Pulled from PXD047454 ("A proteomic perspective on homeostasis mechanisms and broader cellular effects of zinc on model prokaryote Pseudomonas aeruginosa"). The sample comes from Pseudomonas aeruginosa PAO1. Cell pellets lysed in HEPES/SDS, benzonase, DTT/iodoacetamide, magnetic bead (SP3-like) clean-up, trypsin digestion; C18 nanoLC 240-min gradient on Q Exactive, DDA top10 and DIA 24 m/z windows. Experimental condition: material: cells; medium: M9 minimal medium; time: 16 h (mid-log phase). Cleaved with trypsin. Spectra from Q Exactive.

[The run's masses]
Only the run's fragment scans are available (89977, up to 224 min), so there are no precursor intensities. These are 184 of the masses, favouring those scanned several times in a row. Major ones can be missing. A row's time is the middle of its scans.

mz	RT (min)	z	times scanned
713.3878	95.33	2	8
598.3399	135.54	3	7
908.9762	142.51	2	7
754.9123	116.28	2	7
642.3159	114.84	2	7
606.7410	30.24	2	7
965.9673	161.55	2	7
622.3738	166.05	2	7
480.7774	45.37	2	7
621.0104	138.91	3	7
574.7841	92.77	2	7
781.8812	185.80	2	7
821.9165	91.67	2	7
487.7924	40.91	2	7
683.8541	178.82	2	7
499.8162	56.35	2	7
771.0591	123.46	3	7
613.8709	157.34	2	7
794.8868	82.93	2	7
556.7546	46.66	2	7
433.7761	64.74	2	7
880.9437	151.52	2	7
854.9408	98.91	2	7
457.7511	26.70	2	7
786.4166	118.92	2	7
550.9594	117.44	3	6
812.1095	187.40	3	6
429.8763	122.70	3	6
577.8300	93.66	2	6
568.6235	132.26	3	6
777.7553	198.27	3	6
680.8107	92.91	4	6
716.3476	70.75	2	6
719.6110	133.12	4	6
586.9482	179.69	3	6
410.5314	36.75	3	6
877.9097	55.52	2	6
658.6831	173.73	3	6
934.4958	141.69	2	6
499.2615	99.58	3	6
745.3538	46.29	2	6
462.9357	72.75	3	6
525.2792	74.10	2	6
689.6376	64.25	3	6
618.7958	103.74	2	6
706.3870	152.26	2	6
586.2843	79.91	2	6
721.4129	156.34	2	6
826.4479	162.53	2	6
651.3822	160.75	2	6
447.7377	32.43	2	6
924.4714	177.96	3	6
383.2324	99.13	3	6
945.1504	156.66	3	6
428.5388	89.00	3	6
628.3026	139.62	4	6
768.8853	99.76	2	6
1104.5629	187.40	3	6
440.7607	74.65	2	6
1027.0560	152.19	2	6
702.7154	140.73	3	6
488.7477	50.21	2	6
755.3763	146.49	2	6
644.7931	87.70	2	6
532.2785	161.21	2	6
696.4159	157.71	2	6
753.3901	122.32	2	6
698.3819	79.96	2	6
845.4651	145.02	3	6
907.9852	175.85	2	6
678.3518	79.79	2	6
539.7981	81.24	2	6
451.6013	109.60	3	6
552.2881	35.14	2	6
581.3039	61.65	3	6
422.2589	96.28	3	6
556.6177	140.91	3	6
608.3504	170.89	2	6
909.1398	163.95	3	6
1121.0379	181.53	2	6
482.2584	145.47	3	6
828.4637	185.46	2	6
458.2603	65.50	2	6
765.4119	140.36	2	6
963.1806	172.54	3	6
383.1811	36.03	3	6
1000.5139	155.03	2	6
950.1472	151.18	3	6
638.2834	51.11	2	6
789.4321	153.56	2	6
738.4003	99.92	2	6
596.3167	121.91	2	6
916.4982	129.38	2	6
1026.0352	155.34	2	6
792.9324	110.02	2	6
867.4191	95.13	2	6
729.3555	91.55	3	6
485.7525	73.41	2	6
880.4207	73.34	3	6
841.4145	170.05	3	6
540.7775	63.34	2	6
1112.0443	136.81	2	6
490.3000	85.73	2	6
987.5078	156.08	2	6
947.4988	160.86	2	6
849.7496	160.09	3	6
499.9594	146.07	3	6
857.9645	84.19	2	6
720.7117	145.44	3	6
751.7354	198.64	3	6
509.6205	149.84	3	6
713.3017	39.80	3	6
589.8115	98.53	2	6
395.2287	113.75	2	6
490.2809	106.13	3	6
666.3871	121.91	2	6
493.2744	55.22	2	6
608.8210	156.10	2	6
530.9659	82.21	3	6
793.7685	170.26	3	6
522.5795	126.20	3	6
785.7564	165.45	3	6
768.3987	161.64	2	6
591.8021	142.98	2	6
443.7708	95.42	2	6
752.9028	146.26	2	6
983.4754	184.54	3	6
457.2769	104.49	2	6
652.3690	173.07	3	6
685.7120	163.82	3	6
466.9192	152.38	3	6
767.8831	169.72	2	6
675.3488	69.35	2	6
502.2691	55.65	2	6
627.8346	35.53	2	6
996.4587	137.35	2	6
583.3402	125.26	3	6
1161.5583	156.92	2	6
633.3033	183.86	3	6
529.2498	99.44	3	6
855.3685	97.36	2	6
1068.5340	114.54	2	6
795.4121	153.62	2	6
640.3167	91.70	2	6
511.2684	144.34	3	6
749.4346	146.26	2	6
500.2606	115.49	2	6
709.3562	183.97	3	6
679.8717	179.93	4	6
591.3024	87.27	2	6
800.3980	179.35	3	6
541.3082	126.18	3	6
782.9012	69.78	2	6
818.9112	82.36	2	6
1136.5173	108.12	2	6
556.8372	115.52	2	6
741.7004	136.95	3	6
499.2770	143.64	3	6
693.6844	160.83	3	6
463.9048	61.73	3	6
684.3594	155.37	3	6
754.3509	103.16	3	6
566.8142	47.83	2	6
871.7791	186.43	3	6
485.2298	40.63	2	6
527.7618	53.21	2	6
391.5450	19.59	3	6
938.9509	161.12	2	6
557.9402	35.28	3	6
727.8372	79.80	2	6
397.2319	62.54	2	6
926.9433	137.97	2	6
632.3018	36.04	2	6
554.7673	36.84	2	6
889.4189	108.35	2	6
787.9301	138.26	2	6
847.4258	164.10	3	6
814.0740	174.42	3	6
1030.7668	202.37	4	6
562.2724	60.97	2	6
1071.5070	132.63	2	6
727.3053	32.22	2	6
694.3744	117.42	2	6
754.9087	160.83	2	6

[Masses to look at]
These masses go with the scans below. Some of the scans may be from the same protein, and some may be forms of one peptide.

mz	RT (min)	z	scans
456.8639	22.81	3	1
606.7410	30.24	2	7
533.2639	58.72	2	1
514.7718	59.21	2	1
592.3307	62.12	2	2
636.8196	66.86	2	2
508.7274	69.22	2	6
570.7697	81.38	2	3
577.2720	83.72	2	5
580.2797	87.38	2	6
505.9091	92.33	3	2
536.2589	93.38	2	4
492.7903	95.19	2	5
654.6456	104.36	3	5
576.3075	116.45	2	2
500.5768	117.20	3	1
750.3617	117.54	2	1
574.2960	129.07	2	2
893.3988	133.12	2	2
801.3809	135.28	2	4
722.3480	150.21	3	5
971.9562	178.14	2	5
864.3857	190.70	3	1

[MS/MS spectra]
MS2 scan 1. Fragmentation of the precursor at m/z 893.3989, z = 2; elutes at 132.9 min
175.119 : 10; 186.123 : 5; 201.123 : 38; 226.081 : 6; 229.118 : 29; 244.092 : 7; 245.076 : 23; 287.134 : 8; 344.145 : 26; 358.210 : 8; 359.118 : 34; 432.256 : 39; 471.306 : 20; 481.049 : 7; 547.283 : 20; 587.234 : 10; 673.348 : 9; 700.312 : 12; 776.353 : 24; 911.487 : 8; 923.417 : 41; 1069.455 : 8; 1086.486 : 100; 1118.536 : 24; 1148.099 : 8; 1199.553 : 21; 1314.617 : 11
Assignment: DLDENIYFNDDGSIR, very high, 99%
From: LPS-assembly protein LptD (lptD, Q9I5U2)
Ion assignments: 175.119 (y1+), 432.256 (y4+), 547.283 (y5+), 776.353 (y7+), 923.417 (y8+), 1086.486 (y9+), 229.118 (b2+), 344.145 (b3+), 587.234 (b5+), 700.312 (b6+), 358.210 (y3-NH3+), 1069.455 (y9-NH3+), 201.123 (a2+), 226.081 (int(EN-H2O)), 244.092 (int(EN)), 245.076 (int(DE)), 359.118 (int(DEN))

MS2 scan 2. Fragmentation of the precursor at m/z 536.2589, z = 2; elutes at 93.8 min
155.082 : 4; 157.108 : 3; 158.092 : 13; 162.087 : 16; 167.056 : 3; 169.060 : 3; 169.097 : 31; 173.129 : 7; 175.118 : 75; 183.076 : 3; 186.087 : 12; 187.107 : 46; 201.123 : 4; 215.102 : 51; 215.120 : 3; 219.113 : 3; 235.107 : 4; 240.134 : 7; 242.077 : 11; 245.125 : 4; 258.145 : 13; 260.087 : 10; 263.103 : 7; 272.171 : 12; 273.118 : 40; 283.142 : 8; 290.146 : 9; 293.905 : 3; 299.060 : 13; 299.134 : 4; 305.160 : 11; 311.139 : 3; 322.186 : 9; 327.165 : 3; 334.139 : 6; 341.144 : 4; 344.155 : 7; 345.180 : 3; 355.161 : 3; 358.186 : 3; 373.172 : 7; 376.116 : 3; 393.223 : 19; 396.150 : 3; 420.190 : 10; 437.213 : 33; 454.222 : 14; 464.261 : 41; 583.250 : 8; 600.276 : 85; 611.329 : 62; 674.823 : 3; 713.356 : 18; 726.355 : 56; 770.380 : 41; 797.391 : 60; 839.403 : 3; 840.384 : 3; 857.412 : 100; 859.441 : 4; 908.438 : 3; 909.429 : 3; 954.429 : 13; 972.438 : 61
Assignment: VDSGLYFDR, very high, 99%
From: LPS-assembly protein LptD (lptD, Q9I5U2)
Ion assignments: 175.118 (y1+), 290.146 (y2+), 437.213 (y3+), 600.276 (y4+), 713.356 (y5+), 770.380 (y6+), 857.412 (y7+), 972.438 (y8+), 215.102 (b2+), 157.108 (y1-H2O+), 158.092 (y1-NH3+), 273.118 (y2-NH3+), 420.190 (y3-NH3+), 583.250 (y4-NH3+), 839.403 (y7-H2O+), 840.384 (y7-NH3+), 954.429 (y8-H2O+), 341.144 (b4-H2O+), 187.107 (a2+), 235.107 (int(FD-CO)), 240.134 (int(SGL-H2O)), 242.077 (int(DSG-H2O)), 258.145 (int(SGL)), 260.087 (int(DSG)), 263.103 (int(FD)), 283.142 (int(YF-CO)), 311.139 (int(YF)), 373.172 (int(DSGL))
Further peaks fit a co-eluting peptide: SGQADFAAFR, charge 2, m/z 535.26; its peaks: 322.186 (y2+), 344.155 (b4+), 393.223 (y3+), 464.261 (y4+), 611.329 (y5+), 726.355 (y6+), 797.391 (y7+)

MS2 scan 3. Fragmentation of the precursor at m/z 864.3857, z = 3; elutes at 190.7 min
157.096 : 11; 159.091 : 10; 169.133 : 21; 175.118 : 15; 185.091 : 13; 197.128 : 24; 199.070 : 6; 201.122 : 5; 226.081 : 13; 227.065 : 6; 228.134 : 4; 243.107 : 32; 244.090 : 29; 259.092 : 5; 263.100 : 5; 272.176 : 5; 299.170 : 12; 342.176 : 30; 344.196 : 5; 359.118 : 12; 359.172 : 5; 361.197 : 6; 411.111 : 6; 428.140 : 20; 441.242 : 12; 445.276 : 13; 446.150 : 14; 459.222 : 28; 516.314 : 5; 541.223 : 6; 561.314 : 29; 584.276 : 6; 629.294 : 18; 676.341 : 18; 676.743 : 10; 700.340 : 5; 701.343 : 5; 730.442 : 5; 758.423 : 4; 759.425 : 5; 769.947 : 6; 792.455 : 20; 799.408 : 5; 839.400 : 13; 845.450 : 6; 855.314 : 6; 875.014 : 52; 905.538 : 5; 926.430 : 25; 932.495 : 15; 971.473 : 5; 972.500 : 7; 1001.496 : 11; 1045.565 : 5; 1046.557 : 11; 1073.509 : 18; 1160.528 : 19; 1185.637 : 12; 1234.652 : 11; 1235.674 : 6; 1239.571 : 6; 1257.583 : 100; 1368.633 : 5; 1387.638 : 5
Assignment: DQDSLPVFDTSEPSFSYDSLWR, high, 90%
From: LPS-assembly protein LptD (lptD, Q9I5U2)
Ion assignments: 175.118 (y1+), 361.197 (y2+), 561.314 (y4+), 676.341 (y5+), 839.400 (y6+), 926.430 (y7+), 1073.509 (y8+), 1160.528 (y9+), 1257.583 (y10+), 629.294 (y10++), 244.090 (b2+), 359.118 (b3+), 446.150 (b4+), 1239.571 (y10-H2O+), 1368.633 (y11-H2O+), 226.081 (b2-H2O+), 227.065 (b2-NH3+), 428.140 (b4-H2O+), 541.223 (b5-H2O+), 157.096 (int(PS-CO)), 169.133 (int(PV-CO)), 185.091 (int(PS)), 197.128 (int(PV)), 201.122 (int(SL)), 263.100 (int(FD)), 344.196 (int(PVF)), 459.222 (int(PVFD)), 159.091 (immonium W)
Further peaks fit a co-eluting peptide: NQVVC(+57.02)VVGGGNTAVEEALYLANIAK, charge 3, m/z 863.78; its peaks: 243.107 (b2+), 342.176 (b3+), 441.242 (b4+), 445.276 (y4+), 516.314 (y5+), 700.340 (b6+), 792.455 (y7+), 799.408 (b7+), 905.538 (y8+)

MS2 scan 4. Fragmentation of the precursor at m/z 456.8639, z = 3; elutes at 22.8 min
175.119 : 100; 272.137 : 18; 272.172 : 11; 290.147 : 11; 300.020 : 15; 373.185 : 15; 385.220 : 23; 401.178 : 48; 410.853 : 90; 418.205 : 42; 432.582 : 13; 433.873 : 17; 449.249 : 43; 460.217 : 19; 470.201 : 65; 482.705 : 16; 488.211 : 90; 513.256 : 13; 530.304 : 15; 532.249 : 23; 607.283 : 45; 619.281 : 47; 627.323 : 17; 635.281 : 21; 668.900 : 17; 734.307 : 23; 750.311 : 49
Assignment: RDESFDSNQDR, very high, 99%
From: LPS-assembly protein LptD (lptD, Q9I5U2)
Ion assignments: 175.119 (y1+), 290.147 (y2+), 418.205 (y3+), 532.249 (y4+), 619.281 (y5+), 734.307 (y6+), 272.137 (b2+), 401.178 (b3+), 488.211 (b4+), 635.281 (b5+), 750.311 (b6+), 470.201 (b4-H2O+), 373.185 (a3+), 460.217 (a4+), 607.283 (a5+)

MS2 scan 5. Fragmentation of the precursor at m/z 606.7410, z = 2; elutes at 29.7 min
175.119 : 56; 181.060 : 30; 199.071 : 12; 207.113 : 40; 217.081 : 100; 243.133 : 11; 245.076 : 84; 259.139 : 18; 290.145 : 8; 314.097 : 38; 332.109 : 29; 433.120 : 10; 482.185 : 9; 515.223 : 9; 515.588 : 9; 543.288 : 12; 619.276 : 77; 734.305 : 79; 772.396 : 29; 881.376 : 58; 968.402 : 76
Relative to scan 4, this peptide measures about 156.10 Da lighter. Recurring here: that scan's y1+, y2+, y5+ and y6+. Shifted by that mass: scan 4's b3+ to 245.076 (b2+ here), b4+ to 332.109 (b3+ here).
Assignment: DESFDSNQDR, very high, 99%
From: LPS-assembly protein LptD (lptD, Q9I5U2)
Ion assignments: 175.119 (y1+), 290.145 (y2+), 619.276 (y5+), 734.305 (y6+), 881.376 (y7+), 968.402 (y8+), 245.076 (b2+), 332.109 (b3+), 515.223 (y4-NH3+), 314.097 (b3-H2O+), 217.081 (a2+)

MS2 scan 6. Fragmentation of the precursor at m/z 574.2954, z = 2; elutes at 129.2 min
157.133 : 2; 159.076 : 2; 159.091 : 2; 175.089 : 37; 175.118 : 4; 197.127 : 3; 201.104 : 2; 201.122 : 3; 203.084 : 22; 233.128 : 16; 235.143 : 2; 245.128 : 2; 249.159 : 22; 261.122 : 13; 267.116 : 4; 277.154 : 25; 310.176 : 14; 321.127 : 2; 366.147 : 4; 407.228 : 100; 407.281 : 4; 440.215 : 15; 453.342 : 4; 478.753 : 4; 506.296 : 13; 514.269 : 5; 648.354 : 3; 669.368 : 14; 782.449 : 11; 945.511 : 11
Assignment: AMYLYVPYK, very high, 99%
From: LPS-assembly protein LptD (lptD, Q9I5U2)
Ion assignments: 310.176 (y2+), 407.228 (y3+), 506.296 (y4+), 669.368 (y5+), 782.449 (y6+), 945.511 (y7+), 203.084 (b2+), 366.147 (b3+), 175.089 (a2+), 197.127 (int(VP)), 233.128 (int(PY-CO)), 249.159 (int(YL-CO)), 261.122 (int(PY)), 277.154 (int(YL)), 440.215 (int(YLY))

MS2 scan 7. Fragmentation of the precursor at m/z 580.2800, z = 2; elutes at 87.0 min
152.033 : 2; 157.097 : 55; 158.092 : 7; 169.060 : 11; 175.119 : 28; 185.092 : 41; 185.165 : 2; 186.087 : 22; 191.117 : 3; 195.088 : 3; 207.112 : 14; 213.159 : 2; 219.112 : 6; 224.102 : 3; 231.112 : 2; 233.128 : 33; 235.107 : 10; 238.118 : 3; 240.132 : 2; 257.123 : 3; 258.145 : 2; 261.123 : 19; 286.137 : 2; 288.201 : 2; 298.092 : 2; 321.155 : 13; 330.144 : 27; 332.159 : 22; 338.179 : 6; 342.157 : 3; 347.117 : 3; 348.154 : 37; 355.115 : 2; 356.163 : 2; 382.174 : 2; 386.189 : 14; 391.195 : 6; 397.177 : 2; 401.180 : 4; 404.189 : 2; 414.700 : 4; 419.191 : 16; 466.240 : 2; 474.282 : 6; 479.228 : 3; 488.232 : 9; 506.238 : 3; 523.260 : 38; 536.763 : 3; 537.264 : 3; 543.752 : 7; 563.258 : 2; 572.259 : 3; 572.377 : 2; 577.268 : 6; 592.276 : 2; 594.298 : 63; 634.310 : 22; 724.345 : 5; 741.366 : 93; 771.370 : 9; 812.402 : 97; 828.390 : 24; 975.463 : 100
Assignment: SPYAFAGQYR, very high, 99%
From: LPS-assembly protein LptD (lptD, Q9I5U2)
Ion assignments: 175.119 (y1+), 338.179 (y2+), 466.240 (y3+), 523.260 (y4+), 594.298 (y5+), 741.366 (y6+), 812.402 (y7+), 975.463 (y8+), 488.232 (y8++), 536.763 (y9++), 185.092 (b2+), 348.154 (b3+), 419.191 (b4+), 158.092 (y1-NH3+), 321.155 (y2-NH3+), 506.238 (y4-NH3+), 577.268 (y5-NH3+), 724.345 (y6-NH3+), 330.144 (b3-H2O+), 401.180 (b4-H2O+), 157.097 (a2+), 391.195 (a4+), 186.087 (int(GQ)), 191.117 (int(AF-CO)), 207.112 (int(YA-CO)), 219.112 (int(AF)), 233.128 (int(PY-CO)), 235.107 (int(YA)), 257.123 (int(AGQ)), 261.123 (int(PY)), 332.159 (int(PYA)), 382.174 (int(YAF)), 404.189 (int(FAGQ)), 479.228 (int(PYAF)), 537.264 (y9++ iso1)

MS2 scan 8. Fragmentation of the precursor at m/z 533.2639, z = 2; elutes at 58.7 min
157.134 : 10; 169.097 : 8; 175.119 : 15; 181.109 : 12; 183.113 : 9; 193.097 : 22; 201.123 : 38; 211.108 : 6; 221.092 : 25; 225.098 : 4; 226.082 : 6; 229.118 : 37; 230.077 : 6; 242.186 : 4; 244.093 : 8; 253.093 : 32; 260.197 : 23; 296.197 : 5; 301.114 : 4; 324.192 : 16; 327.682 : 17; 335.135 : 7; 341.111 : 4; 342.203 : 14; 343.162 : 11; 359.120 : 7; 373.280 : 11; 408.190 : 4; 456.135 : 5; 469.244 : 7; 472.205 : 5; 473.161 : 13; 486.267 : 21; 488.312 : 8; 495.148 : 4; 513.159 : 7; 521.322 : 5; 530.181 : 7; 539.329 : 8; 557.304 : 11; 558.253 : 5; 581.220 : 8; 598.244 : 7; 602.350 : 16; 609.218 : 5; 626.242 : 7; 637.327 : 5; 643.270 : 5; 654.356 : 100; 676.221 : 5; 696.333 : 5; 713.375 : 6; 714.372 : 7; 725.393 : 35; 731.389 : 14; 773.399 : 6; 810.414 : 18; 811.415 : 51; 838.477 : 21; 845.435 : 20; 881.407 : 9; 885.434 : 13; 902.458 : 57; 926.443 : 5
Assignment: YGNENDIIK, very high, 99%
From: LPS-assembly protein LptD (lptD, Q9I5U2)
Ion assignments: 260.197 (y2+), 373.280 (y3+), 488.312 (y4+), 602.350 (y5+), 731.389 (y6+), 845.435 (y7+), 902.458 (y8+), 221.092 (b2+), 335.135 (b3+), 242.186 (y2-H2O+), 713.375 (y6-H2O+), 714.372 (y6-NH3+), 885.434 (y8-NH3+), 676.221 (b6-NH3+), 193.097 (a2+), 301.114 (int(GNE)), 341.111 (int(END-H2O)), 342.203 (int(DII)), 343.162 (int(NDI)), 359.120 (int(END)), 472.205 (int(ENDI)), 473.161 (int(NEND))

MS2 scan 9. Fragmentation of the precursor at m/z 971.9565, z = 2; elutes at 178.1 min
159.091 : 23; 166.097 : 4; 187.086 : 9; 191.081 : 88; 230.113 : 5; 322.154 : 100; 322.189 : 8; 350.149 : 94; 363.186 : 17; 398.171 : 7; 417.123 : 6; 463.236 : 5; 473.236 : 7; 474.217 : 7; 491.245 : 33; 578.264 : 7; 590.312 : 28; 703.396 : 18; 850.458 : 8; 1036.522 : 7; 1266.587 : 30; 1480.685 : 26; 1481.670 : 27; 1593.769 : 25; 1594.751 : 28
Assignment: YWLDVDDDAFLVQSEK, very high, 99%
From: LPS-assembly protein LptD (lptD, Q9I5U2)
Ion assignments: 363.186 (y3+), 491.245 (y4+), 590.312 (y5+), 703.396 (y6+), 850.458 (y7+), 1036.522 (y9+), 1266.587 (y11+), 1480.685 (y13+), 1593.769 (y14+), 350.149 (b2+), 463.236 (b3+), 578.264 (b4+), 473.236 (y4-H2O+), 474.217 (y4-NH3+), 322.154 (a2+), 417.123 (int(DDDA)), 159.091 (immonium W)

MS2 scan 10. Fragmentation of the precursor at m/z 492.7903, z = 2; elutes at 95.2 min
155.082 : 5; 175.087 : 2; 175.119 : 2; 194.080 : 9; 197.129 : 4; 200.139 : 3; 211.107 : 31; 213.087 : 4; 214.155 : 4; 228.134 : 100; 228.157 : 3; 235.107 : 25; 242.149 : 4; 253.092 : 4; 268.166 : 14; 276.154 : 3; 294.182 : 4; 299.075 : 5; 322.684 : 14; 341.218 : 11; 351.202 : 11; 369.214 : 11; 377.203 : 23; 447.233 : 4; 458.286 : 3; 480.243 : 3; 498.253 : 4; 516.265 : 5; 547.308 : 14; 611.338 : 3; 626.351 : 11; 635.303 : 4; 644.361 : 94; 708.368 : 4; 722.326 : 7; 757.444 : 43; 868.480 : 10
Assignment: VQLPGLTEK, very high, 99%
From: LPS-assembly protein LptD (lptD, Q9I5U2)
Ion assignments: 276.154 (y2+), 377.203 (y3+), 547.308 (y5+), 644.361 (y6+), 322.684 (y6++), 757.444 (y7+), 228.134 (b2+), 341.218 (b3+), 626.351 (y6-H2O+), 868.480 (y8-NH3+), 211.107 (b2-NH3+), 200.139 (a2+), 155.082 (int(PG)), 214.155 (int(QL-CO)), 242.149 (int(QL)), 268.166 (int(LPG)), 369.214 (int(PGLT)), 498.253 (int(PGLTE))

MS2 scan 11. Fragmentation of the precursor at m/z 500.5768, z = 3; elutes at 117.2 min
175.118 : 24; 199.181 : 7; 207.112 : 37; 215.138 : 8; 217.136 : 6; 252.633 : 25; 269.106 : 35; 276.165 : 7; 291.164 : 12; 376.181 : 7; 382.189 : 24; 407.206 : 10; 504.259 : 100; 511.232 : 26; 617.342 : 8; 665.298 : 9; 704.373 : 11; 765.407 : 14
Assignment: MHLEPGMSLPMTR, very high, 99%
From: LPS-assembly protein LptD (lptD, Q9I5U2)
Ion assignments: 175.118 (y1+), 276.165 (y2+), 407.206 (y3+), 504.259 (y4+), 252.633 (y4++), 617.342 (y5+), 704.373 (y6+), 269.106 (b2+), 382.189 (b3+), 511.232 (b4+)

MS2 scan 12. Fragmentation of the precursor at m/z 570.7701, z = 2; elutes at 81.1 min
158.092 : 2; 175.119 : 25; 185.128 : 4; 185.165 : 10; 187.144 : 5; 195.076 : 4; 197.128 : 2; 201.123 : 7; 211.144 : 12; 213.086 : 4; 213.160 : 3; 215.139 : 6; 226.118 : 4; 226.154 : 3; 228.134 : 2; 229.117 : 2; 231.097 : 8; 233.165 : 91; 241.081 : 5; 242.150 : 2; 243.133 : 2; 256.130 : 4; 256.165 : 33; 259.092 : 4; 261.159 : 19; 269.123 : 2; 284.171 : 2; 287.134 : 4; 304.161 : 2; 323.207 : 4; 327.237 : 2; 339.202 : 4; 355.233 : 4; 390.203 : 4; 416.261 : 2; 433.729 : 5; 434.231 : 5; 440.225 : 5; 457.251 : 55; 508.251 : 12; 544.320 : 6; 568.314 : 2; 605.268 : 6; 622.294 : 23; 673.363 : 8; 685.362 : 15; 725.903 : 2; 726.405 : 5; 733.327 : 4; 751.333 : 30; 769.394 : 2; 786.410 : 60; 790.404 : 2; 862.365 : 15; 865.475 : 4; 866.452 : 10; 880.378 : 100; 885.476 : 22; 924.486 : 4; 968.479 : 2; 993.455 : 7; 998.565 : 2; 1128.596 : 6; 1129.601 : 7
Assignment: FIEENGFER, very high, 99%
From: LPS-assembly protein LptD (lptD, Q9I5U2)
Ion assignments: 175.119 (y1+), 304.161 (y2+), 508.251 (y4+), 622.294 (y5+), 751.333 (y6+), 880.378 (y7+), 993.455 (y8+), 261.159 (b2+), 390.203 (b3+), 158.092 (y1-NH3+), 287.134 (y2-NH3+), 605.268 (y5-NH3+), 733.327 (y6-H2O+), 862.365 (y7-H2O+), 233.165 (a2+), 215.139 (int(IE-CO)), 231.097 (int(EE-CO)), 241.081 (int(EE-H2O)), 243.133 (int(IE)), 259.092 (int(EE))
Further peaks fit a co-eluting peptide: AALVTIDGPQR, charge 2, m/z 570.82; its peaks: 256.165 (b3+), 355.233 (b4+), 457.251 (y4+), 685.362 (y6+), 786.410 (y7+), 885.476 (y8+), 998.565 (y9+)

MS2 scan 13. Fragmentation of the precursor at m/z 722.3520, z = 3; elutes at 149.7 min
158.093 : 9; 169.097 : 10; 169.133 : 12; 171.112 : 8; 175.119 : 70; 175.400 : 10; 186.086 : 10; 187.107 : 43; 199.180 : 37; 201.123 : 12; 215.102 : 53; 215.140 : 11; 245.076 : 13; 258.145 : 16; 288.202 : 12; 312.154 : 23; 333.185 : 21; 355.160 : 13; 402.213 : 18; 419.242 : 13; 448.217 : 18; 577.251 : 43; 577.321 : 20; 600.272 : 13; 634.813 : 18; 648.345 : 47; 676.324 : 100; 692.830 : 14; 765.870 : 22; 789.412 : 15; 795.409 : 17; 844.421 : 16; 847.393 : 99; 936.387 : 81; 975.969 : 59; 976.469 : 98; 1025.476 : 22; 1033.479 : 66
Assignment: VDSGLYFDRDTTFAGTPFR, high, 90%
From: LPS-assembly protein LptD (lptD, Q9I5U2)
Ion assignments: 175.119 (y1+), 419.242 (y3+), 648.345 (y6+), 795.409 (y7+), 634.813 (y11++), 765.870 (y13++), 847.393 (y14++), 975.969 (y17++), 1033.479 (y18++), 215.102 (b2+), 158.093 (y1-NH3+), 402.213 (y3-NH3+), 187.107 (a2+), 171.112 (int(GL)), 258.145 (int(SGL)), 976.469 (y17++ iso1)

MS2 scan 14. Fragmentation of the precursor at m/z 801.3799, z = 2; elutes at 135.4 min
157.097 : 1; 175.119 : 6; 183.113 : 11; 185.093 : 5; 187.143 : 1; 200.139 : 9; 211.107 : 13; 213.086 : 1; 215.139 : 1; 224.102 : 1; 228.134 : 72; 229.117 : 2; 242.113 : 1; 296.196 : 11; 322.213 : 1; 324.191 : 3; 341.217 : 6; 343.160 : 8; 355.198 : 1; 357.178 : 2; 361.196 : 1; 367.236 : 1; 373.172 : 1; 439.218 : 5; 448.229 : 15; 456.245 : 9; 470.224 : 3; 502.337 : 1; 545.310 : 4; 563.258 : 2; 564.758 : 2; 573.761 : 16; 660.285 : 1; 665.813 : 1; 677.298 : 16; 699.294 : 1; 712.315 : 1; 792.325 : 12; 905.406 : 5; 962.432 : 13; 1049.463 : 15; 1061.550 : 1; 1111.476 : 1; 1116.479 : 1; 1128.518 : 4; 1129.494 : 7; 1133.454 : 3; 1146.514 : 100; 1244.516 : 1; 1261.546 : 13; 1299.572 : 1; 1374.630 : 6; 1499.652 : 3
Assignment: LNLDPSGLDNDSWR, very high, 99%
From: LPS-assembly protein LptD (lptD, Q9I5U2)
Ion assignments: 175.119 (y1+), 361.196 (y2+), 448.229 (y3+), 563.258 (y4+), 677.298 (y5+), 792.325 (y6+), 905.406 (y7+), 962.432 (y8+), 1049.463 (y9+), 1146.514 (y10+), 573.761 (y10++), 1261.546 (y11+), 1374.630 (y12+), 228.134 (b2+), 341.217 (b3+), 456.245 (b4+), 1129.494 (y10-NH3+), 564.758 (y10-H2O++), 1244.516 (y11-NH3+), 211.107 (b2-NH3+), 324.191 (b3-NH3+), 439.218 (b4-NH3+), 200.139 (a2+), 157.097 (int(PS-CO)), 185.093 (int(PS)), 213.086 (int(DP)), 224.102 (int(PSG-H2O)), 229.117 (int(LD)), 242.113 (int(PSG)), 343.160 (int(NLD)), 355.198 (int(PSGL)), 373.172 (int(SGLD)), 470.224 (int(PSGLD))

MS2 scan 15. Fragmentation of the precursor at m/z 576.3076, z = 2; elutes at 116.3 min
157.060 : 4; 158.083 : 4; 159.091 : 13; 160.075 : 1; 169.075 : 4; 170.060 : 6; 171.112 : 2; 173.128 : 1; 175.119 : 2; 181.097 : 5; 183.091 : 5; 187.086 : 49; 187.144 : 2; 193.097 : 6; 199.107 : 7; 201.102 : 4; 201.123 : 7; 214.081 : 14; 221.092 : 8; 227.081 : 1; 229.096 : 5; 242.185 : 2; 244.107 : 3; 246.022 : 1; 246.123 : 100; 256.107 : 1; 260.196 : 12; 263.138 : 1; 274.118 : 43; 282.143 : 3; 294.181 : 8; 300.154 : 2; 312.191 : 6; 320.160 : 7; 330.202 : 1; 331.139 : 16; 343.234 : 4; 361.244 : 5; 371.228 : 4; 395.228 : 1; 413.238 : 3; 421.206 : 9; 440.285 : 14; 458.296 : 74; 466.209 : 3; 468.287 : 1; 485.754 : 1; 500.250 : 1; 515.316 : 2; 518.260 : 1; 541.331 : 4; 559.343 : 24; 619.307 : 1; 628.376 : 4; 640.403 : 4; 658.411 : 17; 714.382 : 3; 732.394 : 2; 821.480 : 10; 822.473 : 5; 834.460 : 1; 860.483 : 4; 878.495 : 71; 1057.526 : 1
Assignment: SWGYVTPTLK, very high, 99%
From: LPS-assembly protein LptD (lptD, Q9I5U2)
Ion assignments: 260.196 (y2+), 361.244 (y3+), 458.296 (y4+), 559.343 (y5+), 658.411 (y6+), 821.480 (y7+), 878.495 (y8+), 274.118 (b2+), 331.139 (b3+), 242.185 (y2-H2O+), 343.234 (y3-H2O+), 440.285 (y4-H2O+), 541.331 (y5-H2O+), 640.403 (y6-H2O+), 860.483 (y8-H2O+), 256.107 (b2-H2O+), 246.123 (a2+), 171.112 (int(TP-CO)), 173.128 (int(VT-CO)), 181.097 (int(TP-H2O)), 193.097 (int(GY-CO)), 199.107 (int(TP)), 201.123 (int(VT)), 221.092 (int(GY)), 244.107 (int(WG)), 263.138 (int(YV)), 282.143 (int(TPT-H2O)), 294.181 (int(PTL-H2O)), 300.154 (int(TPT)), 312.191 (int(PTL)), 320.160 (int(GYV)), 413.238 (int(TPTL)), 421.206 (int(GYVT)), 159.091 (immonium W)

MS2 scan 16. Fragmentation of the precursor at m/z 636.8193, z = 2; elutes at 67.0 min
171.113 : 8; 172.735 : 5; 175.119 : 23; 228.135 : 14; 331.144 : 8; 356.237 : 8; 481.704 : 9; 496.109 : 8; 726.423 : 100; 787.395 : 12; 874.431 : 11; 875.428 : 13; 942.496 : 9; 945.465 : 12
Assignment: IGC(+57.02)TDPNGLAVR, high, 90%
From: Glyoxalase (DT376_29360, A0A367M398)
Ion assignments: 175.119 (y1+), 726.423 (y7+), 942.496 (y9+), 171.113 (b2+), 331.144 (b3+)
Further peaks fit a co-eluting peptide: GAVVASPSIDEAR, charge 2, m/z 636.33; its peaks: 228.135 (b3+), 787.395 (y7+), 874.431 (y8+), 945.465 (y9+)

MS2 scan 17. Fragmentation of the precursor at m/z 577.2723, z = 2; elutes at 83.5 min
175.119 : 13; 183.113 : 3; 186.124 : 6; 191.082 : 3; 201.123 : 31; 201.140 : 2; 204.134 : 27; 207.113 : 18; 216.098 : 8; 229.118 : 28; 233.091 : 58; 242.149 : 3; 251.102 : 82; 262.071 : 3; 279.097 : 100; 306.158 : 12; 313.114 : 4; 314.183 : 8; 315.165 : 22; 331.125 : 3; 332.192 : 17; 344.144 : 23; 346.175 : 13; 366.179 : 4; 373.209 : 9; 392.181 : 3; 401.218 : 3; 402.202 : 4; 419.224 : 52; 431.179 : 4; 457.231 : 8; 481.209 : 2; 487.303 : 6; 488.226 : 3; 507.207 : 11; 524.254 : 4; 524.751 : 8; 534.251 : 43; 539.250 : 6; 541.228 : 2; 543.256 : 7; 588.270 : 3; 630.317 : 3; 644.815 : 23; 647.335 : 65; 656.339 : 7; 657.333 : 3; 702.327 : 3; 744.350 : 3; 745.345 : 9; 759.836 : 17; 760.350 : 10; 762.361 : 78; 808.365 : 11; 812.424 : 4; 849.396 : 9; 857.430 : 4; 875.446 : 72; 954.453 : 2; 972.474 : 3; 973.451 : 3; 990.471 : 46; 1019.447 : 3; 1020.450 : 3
Assignment: YDLDLDSQGK, very high, 99%
From: LPS-assembly protein LptD (lptD, Q9I5U2)
Ion assignments: 204.134 (y2+), 332.192 (y3+), 419.224 (y4+), 534.251 (y5+), 647.335 (y6+), 762.361 (y7+), 875.446 (y8+), 990.471 (y9+), 279.097 (b2+), 392.181 (b3+), 507.207 (b4+), 186.124 (y2-H2O+), 314.183 (y3-H2O+), 315.165 (y3-NH3+), 401.218 (y4-H2O+), 402.202 (y4-NH3+), 744.350 (y7-H2O+), 857.430 (y8-H2O+), 973.451 (y9-NH3+), 251.102 (a2+), 201.123 (int(DL-CO)), 216.098 (int(SQ)), 229.118 (int(DL)), 313.114 (int(DSQ-H2O)), 331.125 (int(DSQ)), 344.144 (int(DLD)), 431.179 (int(DLDS)), 457.231 (int(DLDL))

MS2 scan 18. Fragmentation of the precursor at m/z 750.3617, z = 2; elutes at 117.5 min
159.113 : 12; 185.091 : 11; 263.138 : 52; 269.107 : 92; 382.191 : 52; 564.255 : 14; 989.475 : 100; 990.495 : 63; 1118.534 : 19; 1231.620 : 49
Assignment: MHLEPGMSLPMTR, high, 90%
From: LPS-assembly protein LptD (lptD, Q9I5U2)
Ion assignments: 1118.534 (y10+), 1231.620 (y11+), 269.107 (b2+), 382.191 (b3+)

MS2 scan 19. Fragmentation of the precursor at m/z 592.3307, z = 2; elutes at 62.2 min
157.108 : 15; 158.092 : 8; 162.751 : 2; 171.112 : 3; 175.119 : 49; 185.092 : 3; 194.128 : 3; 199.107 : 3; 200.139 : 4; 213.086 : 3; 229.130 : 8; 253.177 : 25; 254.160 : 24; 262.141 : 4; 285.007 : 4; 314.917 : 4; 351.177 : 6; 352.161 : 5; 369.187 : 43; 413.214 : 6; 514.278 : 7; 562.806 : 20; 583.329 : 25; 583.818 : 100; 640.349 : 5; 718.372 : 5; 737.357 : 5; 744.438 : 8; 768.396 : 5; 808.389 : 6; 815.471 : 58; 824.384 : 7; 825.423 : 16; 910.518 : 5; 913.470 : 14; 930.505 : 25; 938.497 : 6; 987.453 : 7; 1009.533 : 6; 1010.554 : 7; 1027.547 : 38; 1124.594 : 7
Assignment: RPDASLQGLAR, very high, 99%
From: LPS-assembly protein LptD (lptD, Q9I5U2)
Ion assignments: 175.119 (y1+), 744.438 (y7+), 815.471 (y8+), 930.505 (y9+), 1027.547 (y10+), 514.278 (y10++), 254.160 (b2+), 369.187 (b3+), 640.349 (b6+), 768.396 (b7+), 825.423 (b8+), 413.214 (b8++), 938.497 (b9+), 1009.533 (b10+), 157.108 (y1-H2O+), 158.092 (y1-NH3+), 229.130 (y2-NH3+), 913.470 (y9-NH3+), 351.177 (b3-H2O+), 352.161 (b3-NH3+), 808.389 (b8-NH3+), 583.329 (prec-H2O++), 583.818 (prec-NH3++), 171.112 (int(GL)), 185.092 (int(PD-CO)), 213.086 (int(PD))

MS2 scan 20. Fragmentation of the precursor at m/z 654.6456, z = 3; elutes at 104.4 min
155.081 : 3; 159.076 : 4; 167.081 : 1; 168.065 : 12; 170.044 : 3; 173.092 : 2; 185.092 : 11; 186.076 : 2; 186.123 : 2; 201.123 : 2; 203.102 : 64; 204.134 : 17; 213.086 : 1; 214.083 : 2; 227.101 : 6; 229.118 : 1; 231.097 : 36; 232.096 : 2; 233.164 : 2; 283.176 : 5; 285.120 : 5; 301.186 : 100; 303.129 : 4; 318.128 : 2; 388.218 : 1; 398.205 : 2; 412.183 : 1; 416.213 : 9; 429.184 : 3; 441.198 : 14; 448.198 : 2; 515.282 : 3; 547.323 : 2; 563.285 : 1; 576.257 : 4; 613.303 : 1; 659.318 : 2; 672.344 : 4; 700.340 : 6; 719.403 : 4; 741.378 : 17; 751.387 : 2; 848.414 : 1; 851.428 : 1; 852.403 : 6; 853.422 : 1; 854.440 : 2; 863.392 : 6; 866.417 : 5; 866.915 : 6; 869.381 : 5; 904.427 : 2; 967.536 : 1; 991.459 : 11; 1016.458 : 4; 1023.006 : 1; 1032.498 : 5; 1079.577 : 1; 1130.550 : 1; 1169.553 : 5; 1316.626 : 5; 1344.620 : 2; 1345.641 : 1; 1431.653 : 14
Assignment: TESGSAIFHYQPEVDPGK, very high, 99%
From: LPS-assembly protein LptD (lptD, Q9I5U2)
Ion assignments: 204.134 (y2+), 301.186 (y3+), 416.213 (y4+), 515.282 (y5+), 741.378 (y7+), 1032.498 (y9+), 1169.553 (y10+), 1316.626 (y11+), 866.417 (y16++), 231.097 (b2+), 318.128 (b3+), 186.123 (y2-H2O+), 283.176 (y3-H2O+), 398.205 (y4-H2O+), 851.428 (y8-H2O+), 852.403 (y8-NH3+), 213.086 (b2-H2O+), 203.102 (a2+), 155.081 (int(PG)), 159.076 (int(SA)), 201.123 (int(EV-CO)), 227.101 (int(PE)), 229.118 (int(EV)), 303.129 (int(SGSA)), 429.184 (int(HYQ)), 441.198 (int(PEVD)), 448.198 (int(FHY)), 576.257 (int(FHYQ)), 866.915 (y16++ iso1)

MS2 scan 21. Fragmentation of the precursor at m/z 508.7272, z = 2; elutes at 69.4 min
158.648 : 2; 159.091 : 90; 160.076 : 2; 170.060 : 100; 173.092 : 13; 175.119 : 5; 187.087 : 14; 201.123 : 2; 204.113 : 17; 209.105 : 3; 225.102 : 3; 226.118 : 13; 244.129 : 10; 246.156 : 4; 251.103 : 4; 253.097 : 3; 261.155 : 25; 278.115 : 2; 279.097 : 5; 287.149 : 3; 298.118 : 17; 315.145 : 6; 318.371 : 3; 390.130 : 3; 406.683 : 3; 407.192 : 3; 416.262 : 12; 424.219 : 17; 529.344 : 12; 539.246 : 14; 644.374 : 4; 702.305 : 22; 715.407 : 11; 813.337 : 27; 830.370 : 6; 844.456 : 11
Assignment: WQYDYNK, very high, 99%
From: LPS-assembly protein LptD (lptD, Q9I5U2)
Ion assignments: 261.155 (y2+), 424.219 (y3+), 539.246 (y4+), 702.305 (y5+), 830.370 (y6+), 315.145 (b2+), 244.129 (y2-NH3+), 407.192 (y3-NH3+), 813.337 (y6-NH3+), 406.683 (y6-H2O++), 298.118 (b2-NH3+), 287.149 (a2+), 251.103 (int(YD-CO)), 278.115 (int(YN)), 279.097 (int(YD)), 159.091 (immonium W)

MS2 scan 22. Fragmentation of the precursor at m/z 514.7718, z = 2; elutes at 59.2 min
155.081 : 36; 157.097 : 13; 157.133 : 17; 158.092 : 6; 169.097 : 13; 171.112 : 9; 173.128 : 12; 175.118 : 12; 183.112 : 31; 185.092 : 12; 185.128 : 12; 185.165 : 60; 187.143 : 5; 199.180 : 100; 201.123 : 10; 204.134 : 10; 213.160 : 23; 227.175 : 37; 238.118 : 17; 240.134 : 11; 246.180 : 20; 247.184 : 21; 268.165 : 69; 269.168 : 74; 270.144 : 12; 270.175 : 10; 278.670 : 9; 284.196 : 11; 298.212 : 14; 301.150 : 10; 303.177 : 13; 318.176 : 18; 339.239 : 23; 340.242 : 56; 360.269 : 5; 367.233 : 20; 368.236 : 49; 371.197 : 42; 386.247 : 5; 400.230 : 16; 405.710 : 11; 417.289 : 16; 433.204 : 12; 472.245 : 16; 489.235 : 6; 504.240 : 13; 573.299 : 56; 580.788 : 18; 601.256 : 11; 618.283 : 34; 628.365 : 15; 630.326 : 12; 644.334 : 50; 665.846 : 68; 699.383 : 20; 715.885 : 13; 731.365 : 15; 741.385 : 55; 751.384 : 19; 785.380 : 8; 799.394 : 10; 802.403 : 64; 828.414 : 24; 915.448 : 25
Assignment: ISEPLADAGR, high, 90%
From: 5-formyltetrahydrofolate cyclo-ligase (PA5228, Q9HTW2)
Ion assignments: 175.118 (y1+), 303.177 (y3+), 489.235 (y5+), 699.383 (y7+), 828.414 (y8+), 915.448 (y9+), 201.123 (b2+), 158.092 (y1-NH3+), 405.710 (y8-H2O++), 183.112 (b2-H2O+), 173.128 (a2+)
Further peaks fit a co-eluting peptide: LIAINADNGK, charge 2, m/z 514.79; its peaks: 204.134 (y2+), 227.175 (b2+), 298.212 (b3+), 318.176 (y3+), 433.204 (y4+), 504.240 (y5+), 618.283 (y6+), 731.365 (y7+), 802.403 (y8+)

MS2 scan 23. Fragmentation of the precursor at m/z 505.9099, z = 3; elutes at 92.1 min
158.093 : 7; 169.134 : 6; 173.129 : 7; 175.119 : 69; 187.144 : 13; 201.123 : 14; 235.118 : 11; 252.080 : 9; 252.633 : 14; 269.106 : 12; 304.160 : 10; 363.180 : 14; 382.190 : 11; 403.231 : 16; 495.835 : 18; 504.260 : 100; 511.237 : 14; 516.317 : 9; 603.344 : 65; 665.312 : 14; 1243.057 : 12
Compared with scan 11, this peptide measures about 16.00 Da heavier. Shared peaks include that scan's b2+, b3+, b4+, y1+, y4+ and y4++.
Assignment: MHLEPGM(+15.99)SLPMTR, very high, 99%
From: LPS-assembly protein LptD (lptD, Q9I5U2)
Ion assignments: 175.119 (y1+), 504.260 (y4+), 252.633 (y4++), 269.106 (b2+), 382.190 (b3+), 511.237 (b4+), 665.312 (b6+), 158.093 (y1-NH3+), 173.129 (int(SL-CO)), 201.123 (int(SL))

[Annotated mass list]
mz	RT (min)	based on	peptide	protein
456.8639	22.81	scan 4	RDESFDSNQDR	lptD
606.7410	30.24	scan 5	DESFDSNQDR	lptD
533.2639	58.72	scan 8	YGNENDIIK	lptD
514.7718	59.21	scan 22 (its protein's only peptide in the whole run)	ISEPLADAGR	5-formyltetrahydrofolate cyclo-ligase (Q9HTW2) (rests on one peptide)
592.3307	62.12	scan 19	RPDASLQGLAR	lptD
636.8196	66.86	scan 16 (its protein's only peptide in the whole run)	IGC(+57.02)TDPNGLAVR	Glyoxalase (A0A367M398) (rests on one peptide)
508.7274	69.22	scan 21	WQYDYNK	lptD
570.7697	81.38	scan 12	FIEENGFER	lptD
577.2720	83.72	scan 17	YDLDLDSQGK	lptD
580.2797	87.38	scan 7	SPYAFAGQYR	lptD
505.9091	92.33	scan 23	MHLEPGM(+15.99)SLPMTR	lptD
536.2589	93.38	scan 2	VDSGLYFDR	lptD
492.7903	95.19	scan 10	VQLPGLTEK	lptD
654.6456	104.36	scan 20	TESGSAIFHYQPEVDPGK	lptD
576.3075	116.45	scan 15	SWGYVTPTLK	lptD
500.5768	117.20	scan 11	MHLEPGMSLPMTR	lptD
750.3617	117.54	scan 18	MHLEPGMSLPMTR	lptD
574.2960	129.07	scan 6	AMYLYVPYK	lptD
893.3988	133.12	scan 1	DLDENIYFNDDGSIR	lptD
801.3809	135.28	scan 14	LNLDPSGLDNDSWR	lptD
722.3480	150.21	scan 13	VDSGLYFDRDTTFAGTPFR	lptD
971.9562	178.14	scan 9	YWLDVDDDAFLVQSEK	lptD
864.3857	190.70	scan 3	DQDSLPVFDTSEPSFSYDSLWR	lptD

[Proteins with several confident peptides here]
- Scans 1, 2, 3, 4, 5, 6, 7, 8, 9, 10, 11, 12, 13, 14, 15, 17, 18, 19, 20, 21 and 23: 19 peptides of LPS-assembly protein LptD (lptD, Q9I5U2). These scans cover residues 516-530, 533-543, 549-571, 577-586, 592-602, 609-627, 634-664, 688-696, 712-720, 725-748, 768-785, 809-817, 837-843 and 868-883 of its 924 residues.